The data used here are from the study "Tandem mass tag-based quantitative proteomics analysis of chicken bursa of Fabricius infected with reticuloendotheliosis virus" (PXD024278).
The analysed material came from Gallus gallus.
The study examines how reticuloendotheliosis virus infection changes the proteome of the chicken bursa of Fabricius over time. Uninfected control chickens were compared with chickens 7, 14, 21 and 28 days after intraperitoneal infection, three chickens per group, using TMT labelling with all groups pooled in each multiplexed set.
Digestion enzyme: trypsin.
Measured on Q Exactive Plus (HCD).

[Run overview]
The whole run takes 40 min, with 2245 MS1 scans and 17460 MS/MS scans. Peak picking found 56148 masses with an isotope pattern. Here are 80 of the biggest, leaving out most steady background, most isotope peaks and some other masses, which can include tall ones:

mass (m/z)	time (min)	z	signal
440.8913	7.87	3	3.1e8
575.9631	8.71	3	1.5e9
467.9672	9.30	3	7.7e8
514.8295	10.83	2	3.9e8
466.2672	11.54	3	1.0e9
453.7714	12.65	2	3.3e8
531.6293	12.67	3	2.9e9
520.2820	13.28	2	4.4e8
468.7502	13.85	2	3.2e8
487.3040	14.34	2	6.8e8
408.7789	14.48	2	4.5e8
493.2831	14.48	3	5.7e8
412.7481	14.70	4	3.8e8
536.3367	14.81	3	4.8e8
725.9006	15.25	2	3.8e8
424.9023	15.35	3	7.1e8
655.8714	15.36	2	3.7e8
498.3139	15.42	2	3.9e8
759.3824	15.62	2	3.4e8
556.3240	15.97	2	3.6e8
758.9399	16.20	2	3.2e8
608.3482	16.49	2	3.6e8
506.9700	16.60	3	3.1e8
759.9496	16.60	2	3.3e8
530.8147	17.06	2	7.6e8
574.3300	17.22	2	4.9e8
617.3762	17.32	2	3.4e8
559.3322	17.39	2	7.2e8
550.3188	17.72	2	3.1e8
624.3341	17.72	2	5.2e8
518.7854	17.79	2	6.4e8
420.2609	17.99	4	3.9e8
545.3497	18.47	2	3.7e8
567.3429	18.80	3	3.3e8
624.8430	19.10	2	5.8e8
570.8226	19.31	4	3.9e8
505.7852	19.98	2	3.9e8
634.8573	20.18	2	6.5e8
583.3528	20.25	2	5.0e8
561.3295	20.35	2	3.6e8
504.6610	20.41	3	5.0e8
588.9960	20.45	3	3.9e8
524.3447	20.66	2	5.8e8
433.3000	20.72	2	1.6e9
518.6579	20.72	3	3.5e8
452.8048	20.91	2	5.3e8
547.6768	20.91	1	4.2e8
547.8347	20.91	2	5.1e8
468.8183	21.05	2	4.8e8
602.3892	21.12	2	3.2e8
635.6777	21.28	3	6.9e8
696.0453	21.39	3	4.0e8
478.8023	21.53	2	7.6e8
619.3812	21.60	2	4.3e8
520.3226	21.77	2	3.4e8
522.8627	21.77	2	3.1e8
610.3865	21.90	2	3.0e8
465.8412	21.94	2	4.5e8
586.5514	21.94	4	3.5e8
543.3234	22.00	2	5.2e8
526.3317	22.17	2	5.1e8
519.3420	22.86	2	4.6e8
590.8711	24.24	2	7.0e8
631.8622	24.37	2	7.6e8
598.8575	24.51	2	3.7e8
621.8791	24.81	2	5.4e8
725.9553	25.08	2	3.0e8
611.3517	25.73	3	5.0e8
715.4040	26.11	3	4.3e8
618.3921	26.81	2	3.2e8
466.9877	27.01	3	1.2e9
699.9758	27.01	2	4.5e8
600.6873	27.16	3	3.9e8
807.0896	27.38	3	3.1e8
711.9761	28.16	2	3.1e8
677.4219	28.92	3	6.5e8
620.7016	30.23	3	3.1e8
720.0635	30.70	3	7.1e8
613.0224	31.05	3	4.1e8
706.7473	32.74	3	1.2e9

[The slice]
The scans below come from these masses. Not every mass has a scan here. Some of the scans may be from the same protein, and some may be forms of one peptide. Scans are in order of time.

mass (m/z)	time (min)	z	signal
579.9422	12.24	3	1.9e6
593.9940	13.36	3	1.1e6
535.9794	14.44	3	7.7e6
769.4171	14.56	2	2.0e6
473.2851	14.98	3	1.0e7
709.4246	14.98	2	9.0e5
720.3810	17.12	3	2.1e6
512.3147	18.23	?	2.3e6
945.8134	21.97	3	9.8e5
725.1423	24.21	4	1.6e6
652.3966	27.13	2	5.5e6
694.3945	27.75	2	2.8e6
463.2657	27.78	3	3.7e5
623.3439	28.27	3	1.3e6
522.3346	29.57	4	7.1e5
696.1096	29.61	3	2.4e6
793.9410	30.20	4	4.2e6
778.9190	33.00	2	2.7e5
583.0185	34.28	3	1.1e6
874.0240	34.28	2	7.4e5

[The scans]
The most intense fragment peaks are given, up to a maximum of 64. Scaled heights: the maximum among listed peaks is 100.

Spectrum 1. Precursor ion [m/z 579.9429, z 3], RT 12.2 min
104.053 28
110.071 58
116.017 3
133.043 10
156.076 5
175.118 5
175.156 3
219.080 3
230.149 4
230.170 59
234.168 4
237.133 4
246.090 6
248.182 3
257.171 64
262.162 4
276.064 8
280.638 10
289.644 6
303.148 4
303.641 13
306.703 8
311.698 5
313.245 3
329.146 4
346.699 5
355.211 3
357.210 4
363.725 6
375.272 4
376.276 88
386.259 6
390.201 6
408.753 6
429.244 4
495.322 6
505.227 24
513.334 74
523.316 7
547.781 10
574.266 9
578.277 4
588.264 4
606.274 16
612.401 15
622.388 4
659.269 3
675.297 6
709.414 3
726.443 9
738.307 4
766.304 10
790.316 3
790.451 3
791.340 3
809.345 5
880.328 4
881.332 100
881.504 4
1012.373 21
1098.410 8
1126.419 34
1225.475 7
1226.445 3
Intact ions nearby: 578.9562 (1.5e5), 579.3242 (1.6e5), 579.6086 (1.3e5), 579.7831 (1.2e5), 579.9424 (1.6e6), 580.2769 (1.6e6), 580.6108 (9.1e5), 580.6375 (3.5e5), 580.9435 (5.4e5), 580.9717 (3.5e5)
Proposed peptide: (+229.16)-C(+57.02)DTC(+57.02)DMNVHK(+229.16)
Chance of being right: 0.99
From: Protein kinase C (PRKCA, A0A8V1AMK5)
Matched peaks:
  104.053 Imm-M
  110.071 Imm-H
  133.043 Imm-C(cam)
  230.170 cleaved tag
  237.133 internal VH
  246.090 internal MN
  257.171 y2 2+
  276.064 internal C(+57.02)D
  306.703 y3 2+
  355.211 y4-NH3 2+
  363.725 y4 2+
  376.276 y1
  390.201 b1
  429.244 y5 2+
  495.322 y2-H2O
  505.227 b2
  513.334 y2
  574.266 prec-NH3 3+
  578.277 a3
  588.264 b3-H2O
  606.274 b3
  612.401 y3
  709.414 y4-NH3
  726.443 y4
  738.307 a4
  766.304 b4
  881.332 b5
  1012.373 b6
  1126.419 b7
  1225.475 b8

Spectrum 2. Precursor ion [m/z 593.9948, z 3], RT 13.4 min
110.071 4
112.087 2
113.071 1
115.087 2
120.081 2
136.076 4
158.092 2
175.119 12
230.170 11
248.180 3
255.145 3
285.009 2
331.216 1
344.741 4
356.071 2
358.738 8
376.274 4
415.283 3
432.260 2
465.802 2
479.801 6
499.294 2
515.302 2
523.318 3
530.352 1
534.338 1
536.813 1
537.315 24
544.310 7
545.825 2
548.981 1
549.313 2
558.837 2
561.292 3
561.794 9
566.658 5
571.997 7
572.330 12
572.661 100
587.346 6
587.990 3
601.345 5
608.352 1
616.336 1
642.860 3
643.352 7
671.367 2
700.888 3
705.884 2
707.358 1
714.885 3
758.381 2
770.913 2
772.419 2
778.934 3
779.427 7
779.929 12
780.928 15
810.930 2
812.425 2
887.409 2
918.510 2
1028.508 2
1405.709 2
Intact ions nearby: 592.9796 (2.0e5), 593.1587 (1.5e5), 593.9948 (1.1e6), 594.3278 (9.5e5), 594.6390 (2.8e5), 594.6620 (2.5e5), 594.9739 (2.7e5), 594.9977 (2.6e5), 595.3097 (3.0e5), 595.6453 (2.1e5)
Proposed peptide: (+229.16)-K(+229.16)ELEDQM(+15.99)GSLR
Chance of being right: 0.80
From: Sarcolemmal membrane-associated protein (SLMAP, A0A8V1A9Q2), if the peptide is right
Matched peaks:
  112.087 Imm-R-NH3
  158.092 y1-NH3
  175.119 y1
  230.170 cleaved tag
  358.738 b2 2+
  415.283 b3 2+
  432.260 y4
  479.801 b4 2+
  537.315 b5 2+
  572.661 prec-CH4SO 3+
  587.990 prec-H2O 3+
  601.345 b6 2+
  643.352 y6-CH4SO
  707.358 y6
  758.381 y7-CH4SO

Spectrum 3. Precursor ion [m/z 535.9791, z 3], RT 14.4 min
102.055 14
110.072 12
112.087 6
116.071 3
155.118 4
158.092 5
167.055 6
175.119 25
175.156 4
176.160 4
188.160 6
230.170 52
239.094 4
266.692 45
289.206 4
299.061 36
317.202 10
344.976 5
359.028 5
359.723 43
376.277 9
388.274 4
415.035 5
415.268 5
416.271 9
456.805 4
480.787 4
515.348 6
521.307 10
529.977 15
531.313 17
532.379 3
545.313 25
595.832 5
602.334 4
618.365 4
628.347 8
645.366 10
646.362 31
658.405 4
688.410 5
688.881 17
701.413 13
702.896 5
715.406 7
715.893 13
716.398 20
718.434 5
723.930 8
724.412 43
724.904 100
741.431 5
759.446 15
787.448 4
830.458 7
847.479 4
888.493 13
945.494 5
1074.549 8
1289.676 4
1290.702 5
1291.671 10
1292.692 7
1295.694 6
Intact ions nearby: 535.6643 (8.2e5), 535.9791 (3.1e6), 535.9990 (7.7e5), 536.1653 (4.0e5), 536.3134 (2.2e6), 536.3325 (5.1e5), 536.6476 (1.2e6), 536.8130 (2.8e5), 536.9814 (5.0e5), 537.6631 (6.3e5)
Proposed peptide: (+229.16)-SVETLEGEK(+229.16)R
Chance of being right: 0.99
From: Golgin B1 (GOLGB1, A0A8V0XQ47)
Matched peaks:
  102.055 Imm-E
  112.087 Imm-R-NH3
  158.092 y1-NH3
  175.119 y1
  230.170 cleaved tag
  266.692 y2 2+
  289.206 a1
  317.202 b1
  359.723 y4 2+
  388.274 a2
  416.271 b2
  480.787 y6 2+
  515.348 y2-NH3
  529.977 prec-H2O 3+
  531.313 y7 2+
  532.379 y2
  545.313 b3
  595.832 y8 2+
  618.365 a4
  628.347 b4-H2O
  645.366 y9 2+
  646.362 b4
  701.413 y4-NH3
  718.434 y4
  741.431 b5-H2O
  759.446 b5
  830.458 y5-NH3
  847.479 y5
  888.493 b6
  1074.549 b8

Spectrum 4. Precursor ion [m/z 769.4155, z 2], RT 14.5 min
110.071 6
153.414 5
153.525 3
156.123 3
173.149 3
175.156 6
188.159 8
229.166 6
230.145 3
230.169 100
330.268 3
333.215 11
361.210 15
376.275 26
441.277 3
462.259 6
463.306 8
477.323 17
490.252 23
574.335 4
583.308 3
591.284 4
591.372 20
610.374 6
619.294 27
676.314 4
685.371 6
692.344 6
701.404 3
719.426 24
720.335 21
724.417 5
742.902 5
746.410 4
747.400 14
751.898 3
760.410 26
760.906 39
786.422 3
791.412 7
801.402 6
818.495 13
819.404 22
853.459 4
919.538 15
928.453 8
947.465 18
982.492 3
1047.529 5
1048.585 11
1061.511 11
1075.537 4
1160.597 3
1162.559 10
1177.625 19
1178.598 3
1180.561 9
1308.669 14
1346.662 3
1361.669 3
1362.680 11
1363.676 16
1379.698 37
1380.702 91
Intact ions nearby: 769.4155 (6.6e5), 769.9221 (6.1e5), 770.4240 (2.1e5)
Proposed peptide: (+229.16)-MEETVQNTK(+229.16)
Chance of being right: 0.99
From: Golgin B1 (GOLGB1, A0A8V0XQ47)
Matched peaks:
  230.169 cleaved tag
  333.215 a1
  361.210 b1
  376.275 y1
  462.259 a2
  477.323 y2
  490.252 b2
  574.335 y3-NH3
  591.372 y3
  619.294 b3
  692.344 a4
  701.404 y4-H2O
  719.426 y4
  720.335 b4
  760.410 prec-H2O 2+
  760.906 prec-NH3 2+
  791.412 a5
  801.402 b5-H2O
  818.495 y5
  819.404 b5
  919.538 y6
  947.465 b6
  1048.585 y7
  1061.511 b7
  1160.597 y8-NH3
  1162.559 b8
  1177.625 y8

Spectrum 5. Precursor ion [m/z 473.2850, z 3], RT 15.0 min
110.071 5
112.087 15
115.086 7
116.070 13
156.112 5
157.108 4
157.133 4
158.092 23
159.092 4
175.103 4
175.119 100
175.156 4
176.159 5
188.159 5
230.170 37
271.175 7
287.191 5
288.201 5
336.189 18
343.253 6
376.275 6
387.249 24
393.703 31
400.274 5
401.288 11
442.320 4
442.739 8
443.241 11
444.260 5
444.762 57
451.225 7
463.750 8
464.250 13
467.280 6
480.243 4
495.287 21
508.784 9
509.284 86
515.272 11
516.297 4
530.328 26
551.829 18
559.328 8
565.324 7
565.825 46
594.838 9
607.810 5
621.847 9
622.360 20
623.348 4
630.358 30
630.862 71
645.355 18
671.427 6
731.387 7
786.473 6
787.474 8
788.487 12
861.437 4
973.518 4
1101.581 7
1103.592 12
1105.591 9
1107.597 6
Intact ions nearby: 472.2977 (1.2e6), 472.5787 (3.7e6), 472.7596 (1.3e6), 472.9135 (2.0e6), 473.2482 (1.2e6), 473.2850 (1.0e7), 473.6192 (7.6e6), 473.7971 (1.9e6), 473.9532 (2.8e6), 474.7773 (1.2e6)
Proposed peptide: (+229.16)-AK(+229.16)DDELLR
Chance of being right: 0.99
From: Golgin B1 (GOLGB1, A0A8V0XQ47)
Matched peaks:
  112.087 Imm-R-NH3
  157.108 y1-H2O
  158.092 y1-NH3
  175.119 y1
  230.170 cleaved tag
  271.175 y2-NH3
  288.201 y2
  387.249 b3 2+
  401.288 y3
  444.762 b4 2+
  467.280 prec-H2O 3+
  509.284 b5 2+
  530.328 y4
  559.328 y7 2+
  565.825 b6 2+
  645.355 y5

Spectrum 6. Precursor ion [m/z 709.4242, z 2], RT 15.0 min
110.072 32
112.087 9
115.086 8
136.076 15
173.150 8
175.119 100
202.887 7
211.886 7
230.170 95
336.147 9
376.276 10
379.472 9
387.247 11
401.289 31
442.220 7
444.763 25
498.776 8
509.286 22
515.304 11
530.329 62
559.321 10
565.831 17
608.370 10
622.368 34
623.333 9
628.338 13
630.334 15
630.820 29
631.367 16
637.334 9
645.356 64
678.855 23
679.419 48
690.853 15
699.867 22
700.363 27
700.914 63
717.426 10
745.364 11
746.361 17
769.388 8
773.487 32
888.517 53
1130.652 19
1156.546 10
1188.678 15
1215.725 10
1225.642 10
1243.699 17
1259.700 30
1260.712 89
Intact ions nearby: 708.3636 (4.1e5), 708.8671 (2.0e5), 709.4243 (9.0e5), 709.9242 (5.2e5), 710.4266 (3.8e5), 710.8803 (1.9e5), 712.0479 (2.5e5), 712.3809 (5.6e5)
The same neutral mass as scan 5, at another charge and at about the same time. Recurring here: that scan's b4 2+, b5 2+, b6 2+, y1, y3, y4, y5 and y7 2+.
Proposed peptide: (+229.16)-AK(+229.16)DDELLR
Chance of being right: 0.98
From: Golgin B1 (GOLGB1, A0A8V0XQ47)
Matched peaks:
  112.087 Imm-R-NH3
  175.119 y1
  230.170 cleaved tag
  401.289 y3
  444.763 b4 2+
  509.286 b5 2+
  530.329 y4
  559.321 y7 2+
  565.831 b6 2+
  622.368 b7 2+
  628.338 y5-NH3
  645.356 y5
  700.914 prec-NH3 2+
  773.487 b3
  888.517 b4
  1130.652 b6

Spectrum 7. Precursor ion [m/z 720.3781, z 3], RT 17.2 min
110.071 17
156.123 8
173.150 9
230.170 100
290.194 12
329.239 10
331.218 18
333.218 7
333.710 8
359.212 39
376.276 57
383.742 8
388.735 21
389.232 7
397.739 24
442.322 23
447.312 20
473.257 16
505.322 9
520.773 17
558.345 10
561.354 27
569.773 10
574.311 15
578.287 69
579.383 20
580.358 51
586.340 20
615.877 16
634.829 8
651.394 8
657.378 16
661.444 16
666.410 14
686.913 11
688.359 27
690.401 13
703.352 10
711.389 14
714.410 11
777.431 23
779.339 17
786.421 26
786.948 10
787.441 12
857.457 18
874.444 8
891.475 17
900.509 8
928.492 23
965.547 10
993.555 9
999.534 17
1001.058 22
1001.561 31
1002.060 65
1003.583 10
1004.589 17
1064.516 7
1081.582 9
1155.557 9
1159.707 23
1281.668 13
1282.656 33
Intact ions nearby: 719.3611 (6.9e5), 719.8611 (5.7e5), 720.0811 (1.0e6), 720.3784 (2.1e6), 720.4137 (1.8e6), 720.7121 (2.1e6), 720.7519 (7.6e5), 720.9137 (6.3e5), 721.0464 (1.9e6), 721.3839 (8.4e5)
Proposed peptide: (+229.16)-VLHSQMDDLNSENAK(+229.16)
Chance of being right: 0.99
From: Golgin B1 (GOLGB1, A0A8V0XQ47)
Matched peaks:
  110.071 Imm-H
  230.170 cleaved tag
  290.194 b3 2+
  329.239 b1
  333.710 b4 2+
  376.276 y1
  388.735 b5-H2O 2+
  397.739 b5 2+
  442.322 b2
  447.312 y2
  520.773 b7 2+
  561.354 y3
  569.773 b8-NH3 2+
  578.287 b8 2+
  579.383 b3
  634.829 b9 2+
  666.410 b4
  690.401 y4
  777.431 y5
  874.444 y6-NH3
  891.475 y6
  1155.557 b8
Probably mixed in: (+229.16)-ENLAEAAAPAK(+229.16)EEK(+229.16)/3 at m/z 720.08, with b2 473.257, y2 505.322, b3 586.340, b4 657.378, b5 786.421, b6 857.457, b7 928.492, b8 999.534, y6 1159.707

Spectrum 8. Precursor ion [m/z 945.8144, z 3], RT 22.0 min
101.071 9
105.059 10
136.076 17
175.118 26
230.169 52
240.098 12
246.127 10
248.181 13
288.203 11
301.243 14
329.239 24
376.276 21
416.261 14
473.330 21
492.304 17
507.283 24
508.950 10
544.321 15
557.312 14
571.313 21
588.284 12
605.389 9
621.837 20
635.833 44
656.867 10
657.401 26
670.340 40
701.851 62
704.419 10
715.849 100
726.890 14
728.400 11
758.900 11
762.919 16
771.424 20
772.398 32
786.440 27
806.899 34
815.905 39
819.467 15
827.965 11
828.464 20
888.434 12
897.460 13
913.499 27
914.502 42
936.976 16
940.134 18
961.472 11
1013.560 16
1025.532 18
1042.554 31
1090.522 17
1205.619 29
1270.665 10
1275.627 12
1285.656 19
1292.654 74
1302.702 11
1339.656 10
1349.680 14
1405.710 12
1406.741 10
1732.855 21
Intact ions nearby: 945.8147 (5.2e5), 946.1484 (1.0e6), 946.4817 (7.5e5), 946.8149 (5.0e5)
Proposed peptide: (+229.16)-RQEQLEQEC(+57.02)ISYQQELQQLR
Chance of being right: 0.99
From: Golgin B1 (GOLGB1, A0A8V0XQ47)
Matched peaks:
  101.071 Imm-Q
  136.076 Imm-Y
  175.118 y1
  230.169 cleaved tag
  288.203 y2
  416.261 y3
  507.283 b6 2+
  544.321 y4
  571.313 b7 2+
  635.833 b8 2+
  657.401 y5
  715.849 b9 2+
  771.424 b4
  772.398 b10 2+
  786.440 y6
  806.899 b11-H2O 2+
  815.905 b11 2+
  888.434 b12-H2O 2+
  914.502 y7
  940.134 prec-NH3 3+
  961.472 b13 2+
  1013.560 b6
  1025.532 y8-NH3
  1042.554 y8
  1205.619 y9
  1270.665 b8
  1275.627 y10-NH3
  1292.654 y10

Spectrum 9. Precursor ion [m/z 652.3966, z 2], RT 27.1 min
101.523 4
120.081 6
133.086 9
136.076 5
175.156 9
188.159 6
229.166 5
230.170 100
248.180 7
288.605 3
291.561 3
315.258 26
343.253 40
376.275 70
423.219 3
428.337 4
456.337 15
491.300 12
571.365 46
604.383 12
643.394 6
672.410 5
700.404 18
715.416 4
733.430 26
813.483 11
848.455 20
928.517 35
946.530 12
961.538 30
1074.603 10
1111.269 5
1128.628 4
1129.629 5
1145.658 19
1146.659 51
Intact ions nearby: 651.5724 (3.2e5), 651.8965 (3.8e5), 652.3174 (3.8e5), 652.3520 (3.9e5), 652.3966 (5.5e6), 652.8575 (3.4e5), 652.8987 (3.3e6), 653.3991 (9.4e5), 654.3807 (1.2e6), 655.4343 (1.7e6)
Proposed peptide: (+229.16)-LLDELDK(+229.16)
Chance of being right: 0.90
Other candidates: (+229.16)-IIDELDK(+229.16) [0.10]
These differ only by I and L, which have the same mass.
From: Golgin B1 (GOLGB1, A0A8V0XQ47)
Matched peaks, assuming the first:
  230.170 cleaved tag
  315.258 a1
  343.253 b1
  376.275 y1
  456.337 b2
  491.300 y2
  571.365 b3
  604.383 y3
  643.394 prec-H2O 2+
  672.410 a4
  700.404 b4
  715.416 y4-H2O
  733.430 y4
  813.483 b5
  848.455 y5
  928.517 b6
  961.538 y6

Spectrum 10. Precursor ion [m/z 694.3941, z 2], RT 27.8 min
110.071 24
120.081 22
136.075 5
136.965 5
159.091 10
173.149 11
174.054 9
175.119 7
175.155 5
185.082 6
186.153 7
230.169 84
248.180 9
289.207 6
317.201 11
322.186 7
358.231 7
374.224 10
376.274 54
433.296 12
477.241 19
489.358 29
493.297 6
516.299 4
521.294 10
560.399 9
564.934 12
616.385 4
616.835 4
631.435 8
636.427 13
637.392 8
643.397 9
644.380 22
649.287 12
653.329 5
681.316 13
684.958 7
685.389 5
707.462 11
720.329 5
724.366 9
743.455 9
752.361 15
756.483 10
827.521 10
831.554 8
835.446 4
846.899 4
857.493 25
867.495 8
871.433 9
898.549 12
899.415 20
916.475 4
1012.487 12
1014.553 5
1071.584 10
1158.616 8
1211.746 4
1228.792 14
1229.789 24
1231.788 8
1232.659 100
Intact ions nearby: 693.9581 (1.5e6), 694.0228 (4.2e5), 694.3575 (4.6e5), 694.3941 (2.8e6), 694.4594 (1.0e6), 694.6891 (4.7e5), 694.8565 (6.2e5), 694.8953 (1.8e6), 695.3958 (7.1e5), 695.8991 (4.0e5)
Proposed peptide: (+229.16)-SGFC(+57.02)AFLK(+229.16)
Chance of being right: 0.99
From: Antimicrobial peptide CHP1 (P80389) (or a close relative)
Matched peaks:
  120.081 Imm-F
  230.169 cleaved tag
  289.207 a1
  317.201 b1
  374.224 b2
  376.274 y1
  489.358 y2
  493.297 a3
  521.294 b3
  636.427 y3
  653.329 a4
  681.316 b4
  685.389 prec-H2O 2+
  707.462 y4
  724.366 a5
  752.361 b5
  867.495 y5
  871.433 a6
  899.415 b6
  1014.553 y6
  1071.584 y7

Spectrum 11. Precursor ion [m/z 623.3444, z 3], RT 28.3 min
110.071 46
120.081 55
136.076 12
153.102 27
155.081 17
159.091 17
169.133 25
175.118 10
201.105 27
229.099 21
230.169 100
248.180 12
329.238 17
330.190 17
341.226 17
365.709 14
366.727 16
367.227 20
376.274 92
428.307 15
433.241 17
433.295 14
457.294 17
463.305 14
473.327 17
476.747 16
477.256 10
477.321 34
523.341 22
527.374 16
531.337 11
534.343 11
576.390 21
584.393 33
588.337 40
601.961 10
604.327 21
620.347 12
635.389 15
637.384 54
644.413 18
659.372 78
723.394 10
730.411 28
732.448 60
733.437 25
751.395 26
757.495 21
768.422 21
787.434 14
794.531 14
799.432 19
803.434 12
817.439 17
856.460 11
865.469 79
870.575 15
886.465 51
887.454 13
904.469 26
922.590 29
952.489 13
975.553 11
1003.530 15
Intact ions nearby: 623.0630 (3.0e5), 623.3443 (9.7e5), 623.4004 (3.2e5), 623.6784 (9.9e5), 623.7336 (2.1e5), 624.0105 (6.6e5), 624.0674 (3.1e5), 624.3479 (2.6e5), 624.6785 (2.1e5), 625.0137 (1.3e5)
Proposed peptide: (+229.16)-GIGMAASSVPMNFK(+229.16)
Chance of being right: 0.99
From: Tuftelin-interacting protein 11 (TFIP11, Q5ZII9)
Matched peaks:
  120.081 Imm-F
  201.105 internal PM-CO
  229.099 internal PM
  230.169 cleaved tag
  376.274 y1
  433.241 y5 2+
  457.294 b3
  523.341 y2
  588.337 b4
  637.384 y3
  659.372 b5
  730.411 b6
  751.395 y4-NH3
  768.422 y4
  799.432 b7-H2O
  817.439 b7
  865.469 y5
  886.465 b8-H2O
  904.469 b8
  1003.530 b9

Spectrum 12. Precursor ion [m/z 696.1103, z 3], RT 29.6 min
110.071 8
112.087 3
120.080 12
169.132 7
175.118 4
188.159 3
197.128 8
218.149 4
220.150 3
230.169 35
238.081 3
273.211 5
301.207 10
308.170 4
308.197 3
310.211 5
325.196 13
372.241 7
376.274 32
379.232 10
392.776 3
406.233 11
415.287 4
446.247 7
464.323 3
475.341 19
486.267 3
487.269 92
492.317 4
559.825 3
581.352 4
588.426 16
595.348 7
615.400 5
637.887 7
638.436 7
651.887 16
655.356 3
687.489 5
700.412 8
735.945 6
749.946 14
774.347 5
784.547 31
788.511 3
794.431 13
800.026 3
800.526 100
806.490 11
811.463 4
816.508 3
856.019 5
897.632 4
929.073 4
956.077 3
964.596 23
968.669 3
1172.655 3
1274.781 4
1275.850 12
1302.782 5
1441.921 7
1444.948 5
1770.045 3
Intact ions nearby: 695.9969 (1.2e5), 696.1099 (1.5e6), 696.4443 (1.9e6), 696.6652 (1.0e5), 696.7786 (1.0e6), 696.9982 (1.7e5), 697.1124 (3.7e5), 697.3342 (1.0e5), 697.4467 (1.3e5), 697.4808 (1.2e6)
Proposed peptide: (+229.16)-AADPARPPLALPVIVK(+229.16)
Chance of being right: 0.99
From: Gag polyprotein (A0A8V0XP52)
Matched peaks:
  112.087 Imm-R-NH3
  169.132 internal PV-CO
  197.128 internal PV
  230.169 cleaved tag
  273.211 a1
  301.207 b1
  308.197 internal PPL
  310.211 internal LPV
  325.196 internal PAR
  372.241 b2
  376.274 y1
  379.232 internal PPLA
  392.776 y5 2+
  406.233 b6 2+
  446.247 b7-NH3 2+
  475.341 y2
  487.269 b3
  492.317 internal PPLAL
  559.825 b9 2+
  588.426 y3
  595.348 b10 2+
  638.436 y10 2+
  651.887 b11 2+
  655.356 b5
  687.489 y4
  700.412 b12 2+
  749.946 b13 2+
  784.547 y5
  794.431 b6-NH3
  800.526 y13 2+
  806.490 b14 2+
  811.463 b6
  856.019 b15 2+
  897.632 y6
  968.669 y7
  1172.655 b10-NH3
  1274.781 a11
  1275.850 y10
  1302.782 b11

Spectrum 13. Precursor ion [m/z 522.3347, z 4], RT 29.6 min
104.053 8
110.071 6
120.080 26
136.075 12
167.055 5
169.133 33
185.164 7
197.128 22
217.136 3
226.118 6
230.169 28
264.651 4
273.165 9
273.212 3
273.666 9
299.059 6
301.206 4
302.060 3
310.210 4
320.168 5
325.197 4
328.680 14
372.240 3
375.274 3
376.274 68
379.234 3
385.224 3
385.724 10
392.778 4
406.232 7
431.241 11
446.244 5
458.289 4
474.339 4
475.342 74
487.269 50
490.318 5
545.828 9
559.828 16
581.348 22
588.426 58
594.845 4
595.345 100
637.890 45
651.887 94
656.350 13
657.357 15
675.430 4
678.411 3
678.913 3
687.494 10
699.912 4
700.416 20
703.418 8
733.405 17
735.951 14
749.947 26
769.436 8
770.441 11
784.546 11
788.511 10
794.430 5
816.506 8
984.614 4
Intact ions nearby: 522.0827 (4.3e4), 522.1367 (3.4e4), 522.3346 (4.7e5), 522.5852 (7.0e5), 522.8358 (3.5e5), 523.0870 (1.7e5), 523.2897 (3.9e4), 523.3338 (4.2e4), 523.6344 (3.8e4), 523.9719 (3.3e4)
The same neutral mass as scan 12, in a different charge state and at about the same time. Recurring here: that scan's b12 2+, b13 2+, y1, y2, y3, y4, y5 and y5 2+.
Proposed peptide: (+229.16)-AADPARPPLALPVIVK(+229.16)
Chance of being right: 0.99
From: Gag polyprotein (A0A8V0XP52)
Matched peaks:
  169.133 internal PV-CO
  197.128 internal PV
  230.169 cleaved tag
  273.212 a1
  301.206 b1
  310.210 internal LPV
  325.197 internal PAR
  372.240 b2
  376.274 y1
  379.234 internal PPLA
  392.778 y5 2+
  406.232 b6 2+
  446.244 b7-NH3 2+
  475.342 y2
  487.269 b3
  559.828 b9 2+
  588.426 y3
  595.345 b10 2+
  651.887 b11 2+
  687.494 y4
  700.416 b12 2+
  749.947 b13 2+
  784.546 y5
  794.430 b6-NH3

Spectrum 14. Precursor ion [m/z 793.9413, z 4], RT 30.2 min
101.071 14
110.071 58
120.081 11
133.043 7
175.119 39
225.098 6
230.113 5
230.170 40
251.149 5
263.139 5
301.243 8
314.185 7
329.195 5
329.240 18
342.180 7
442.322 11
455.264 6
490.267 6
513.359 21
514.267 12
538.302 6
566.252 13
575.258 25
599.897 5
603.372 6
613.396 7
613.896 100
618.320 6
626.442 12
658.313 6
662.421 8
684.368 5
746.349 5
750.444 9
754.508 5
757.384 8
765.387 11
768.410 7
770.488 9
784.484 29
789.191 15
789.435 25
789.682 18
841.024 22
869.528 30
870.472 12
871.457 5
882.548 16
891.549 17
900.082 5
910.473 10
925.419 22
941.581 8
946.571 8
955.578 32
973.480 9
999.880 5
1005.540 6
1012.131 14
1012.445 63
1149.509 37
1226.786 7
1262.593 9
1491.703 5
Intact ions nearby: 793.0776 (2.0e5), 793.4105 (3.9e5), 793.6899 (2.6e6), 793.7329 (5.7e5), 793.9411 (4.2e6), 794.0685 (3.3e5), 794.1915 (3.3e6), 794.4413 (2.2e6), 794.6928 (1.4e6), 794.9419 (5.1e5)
Proposed peptide: (+229.16)-VLALQDK(+229.16)PPFLTQLHSC(+57.02)FQTVDR via the M+1 peak
Chance of being right: 0.99
From: Protein kinase C (PRKCA, A0A8V1AMK5)
Matched peaks:
  101.071 Imm-Q
  110.071 Imm-H
  120.081 Imm-F
  133.043 Imm-C(cam)
  175.119 y1
  225.098 internal HS
  230.113 internal TQ
  230.170 cleaved tag
  251.149 internal LH
  301.243 a1
  329.240 b1
  342.180 internal PPF
  442.322 b2
  455.264 internal PPFL
  490.267 internal FLTQ
  513.359 b3
  566.252 y9-H2O 2+
  575.258 y9 2+
  613.896 b7 2+
  618.320 y5
  626.442 b4
  662.421 b8 2+
  684.368 internal PPFLTQ
  746.349 y12 2+
  754.508 b5
  765.387 y6
  768.410 y17 3+
  784.484 b10 2+
  789.191 prec-H2O 4+
  789.435 prec-NH3 4+
  789.682 prec-NH3 4+ isotope
  841.024 b11 2+
  869.528 b6
  882.548 b12-H2O 2+
  891.549 b12 2+
  925.419 y7
  946.571 b13-H2O 2+
  955.578 b13 2+
  973.480 y16 2+
  999.880 b22 3+
  1012.445 y8
  1149.509 y9
  1226.786 b7
  1262.593 y10
  1491.703 y12

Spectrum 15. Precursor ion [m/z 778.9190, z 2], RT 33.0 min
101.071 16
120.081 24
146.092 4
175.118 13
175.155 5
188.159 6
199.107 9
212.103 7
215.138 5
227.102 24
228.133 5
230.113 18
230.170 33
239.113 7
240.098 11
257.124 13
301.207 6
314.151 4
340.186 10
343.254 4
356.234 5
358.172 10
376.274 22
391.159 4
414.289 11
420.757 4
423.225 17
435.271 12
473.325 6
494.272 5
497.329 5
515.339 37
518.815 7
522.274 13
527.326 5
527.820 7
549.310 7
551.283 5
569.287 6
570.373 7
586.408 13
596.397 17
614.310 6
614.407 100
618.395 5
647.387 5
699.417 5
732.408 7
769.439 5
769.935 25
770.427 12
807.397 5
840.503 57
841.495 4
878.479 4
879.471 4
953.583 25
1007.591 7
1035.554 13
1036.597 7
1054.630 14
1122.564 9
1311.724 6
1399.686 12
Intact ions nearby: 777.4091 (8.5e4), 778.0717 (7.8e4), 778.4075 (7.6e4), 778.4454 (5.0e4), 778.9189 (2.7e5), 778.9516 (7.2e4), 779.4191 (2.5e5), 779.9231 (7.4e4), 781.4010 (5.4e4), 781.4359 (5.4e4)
Proposed peptide: (+229.16)-YEPIFQDIFR
Chance of being right: 0.70
From: RB transcriptional corepressor like 2 (RBL2, A0A8V0ZME1), if the peptide is right
Matched peaks:
  101.071 Imm-Q
  120.081 Imm-F
  175.118 y1
  230.170 cleaved tag
  435.271 y3
  494.272 a2
  522.274 b2
  732.408 b4
  879.471 b5
  1035.554 y8
  1122.564 b7

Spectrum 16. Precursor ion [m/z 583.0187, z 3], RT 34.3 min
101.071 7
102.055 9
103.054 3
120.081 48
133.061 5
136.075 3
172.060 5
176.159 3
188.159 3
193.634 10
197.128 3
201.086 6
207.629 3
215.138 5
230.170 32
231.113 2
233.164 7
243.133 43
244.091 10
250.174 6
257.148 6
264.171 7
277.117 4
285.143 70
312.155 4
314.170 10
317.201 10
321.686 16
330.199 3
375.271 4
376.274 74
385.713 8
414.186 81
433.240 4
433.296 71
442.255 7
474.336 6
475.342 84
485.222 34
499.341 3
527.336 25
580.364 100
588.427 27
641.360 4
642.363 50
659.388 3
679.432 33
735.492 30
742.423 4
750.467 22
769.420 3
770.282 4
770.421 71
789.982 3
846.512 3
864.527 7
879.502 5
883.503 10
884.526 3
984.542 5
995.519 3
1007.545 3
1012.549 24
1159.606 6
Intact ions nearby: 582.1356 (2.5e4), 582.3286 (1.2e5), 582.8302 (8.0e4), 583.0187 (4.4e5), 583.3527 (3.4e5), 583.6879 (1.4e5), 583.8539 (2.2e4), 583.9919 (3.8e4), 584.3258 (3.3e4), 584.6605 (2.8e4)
Proposed peptide: (+229.16)-SPLDQLEFIVK(+229.16)
Chance of being right: 0.99
From: Origin recognition complex subunit 2 (RCJMB04_17f11, Q5ZJL2)
Matched peaks:
  101.071 Imm-Q
  102.055 Imm-E
  120.081 Imm-F
  215.138 internal LE-CO
  230.170 cleaved tag
  243.133 internal LE
  244.091 internal DQ
  277.117 internal EF
  317.201 b1
  376.274 y1
  475.342 y2
  499.341 a3
  527.336 b3
  588.427 y3
  642.363 b4
  735.492 y4
  742.423 a5
  770.421 b5
  864.527 y5
  883.503 b6
  995.519 b7-NH3
  1012.549 b7
  1159.606 b8

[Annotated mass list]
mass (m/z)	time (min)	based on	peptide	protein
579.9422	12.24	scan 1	(+229.16)-C(+57.02)DTC(+57.02)DMNVHK(+229.16)	PRKCA
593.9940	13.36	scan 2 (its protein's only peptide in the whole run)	(+229.16)-K(+229.16)ELEDQM(+15.99)GSLR (uncertain)	SLMAP, if the peptide is right (rests on one peptide)
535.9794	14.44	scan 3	(+229.16)-SVETLEGEK(+229.16)R	GOLGB1
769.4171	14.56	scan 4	(+229.16)-MEETVQNTK(+229.16)	GOLGB1
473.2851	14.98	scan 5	(+229.16)-AK(+229.16)DDELLR	GOLGB1
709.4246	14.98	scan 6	(+229.16)-AK(+229.16)DDELLR	GOLGB1
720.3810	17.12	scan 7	(+229.16)-VLHSQMDDLNSENAK(+229.16)	GOLGB1
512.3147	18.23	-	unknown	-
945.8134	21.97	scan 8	(+229.16)-RQEQLEQEC(+57.02)ISYQQELQQLR	GOLGB1
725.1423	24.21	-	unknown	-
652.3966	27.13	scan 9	(+229.16)-LLDELDK(+229.16)	GOLGB1
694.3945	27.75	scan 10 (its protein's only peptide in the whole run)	(+229.16)-SGFC(+57.02)AFLK(+229.16)	Antimicrobial peptide CHP1 (P80389) (or a close relative) (rests on one peptide)
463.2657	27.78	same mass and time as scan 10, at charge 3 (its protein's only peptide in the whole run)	(+229.16)-SGFC(+57.02)AFLK(+229.16)	Antimicrobial peptide CHP1 (P80389) (or a close relative) (rests on one peptide)
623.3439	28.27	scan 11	(+229.16)-GIGMAASSVPMNFK(+229.16)	TFIP11
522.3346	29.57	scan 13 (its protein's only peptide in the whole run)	(+229.16)-AADPARPPLALPVIVK(+229.16)	Gag polyprotein (A0A8V0XP52) (rests on one peptide)
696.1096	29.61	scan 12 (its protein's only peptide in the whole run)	(+229.16)-AADPARPPLALPVIVK(+229.16)	Gag polyprotein (A0A8V0XP52) (rests on one peptide)
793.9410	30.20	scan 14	(+229.16)-VLALQDK(+229.16)PPFLTQLHSC(+57.02)FQTVDR via the M+1 peak	PRKCA
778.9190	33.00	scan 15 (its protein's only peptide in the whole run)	(+229.16)-YEPIFQDIFR (uncertain)	RBL2, if the peptide is right (rests on one peptide)
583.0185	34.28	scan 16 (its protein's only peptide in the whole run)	(+229.16)-SPLDQLEFIVK(+229.16)	Origin recognition complex subunit 2 (Q5ZJL2) (rests on one peptide)
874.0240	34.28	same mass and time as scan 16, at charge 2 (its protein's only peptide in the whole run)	(+229.16)-SPLDQLEFIVK(+229.16)	Origin recognition complex subunit 2 (Q5ZJL2) (rests on one peptide)

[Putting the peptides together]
- Scans 1 and 14: 2 peptides of Protein kinase C (PRKCA, A0A8V1AMK5). These scans cover residues 209-218 and 469-491 of its 751 residues.
- Scans 3, 4, 5, 6, 7, 8 and 9: 6 peptides of Golgin B1 (GOLGB1, A0A8V0XQ47). These scans cover residues 1765-1774, 1797-1805, 2416-2430, 2727-2734, 2763-2769 and 2849-2868 of its 3176 residues.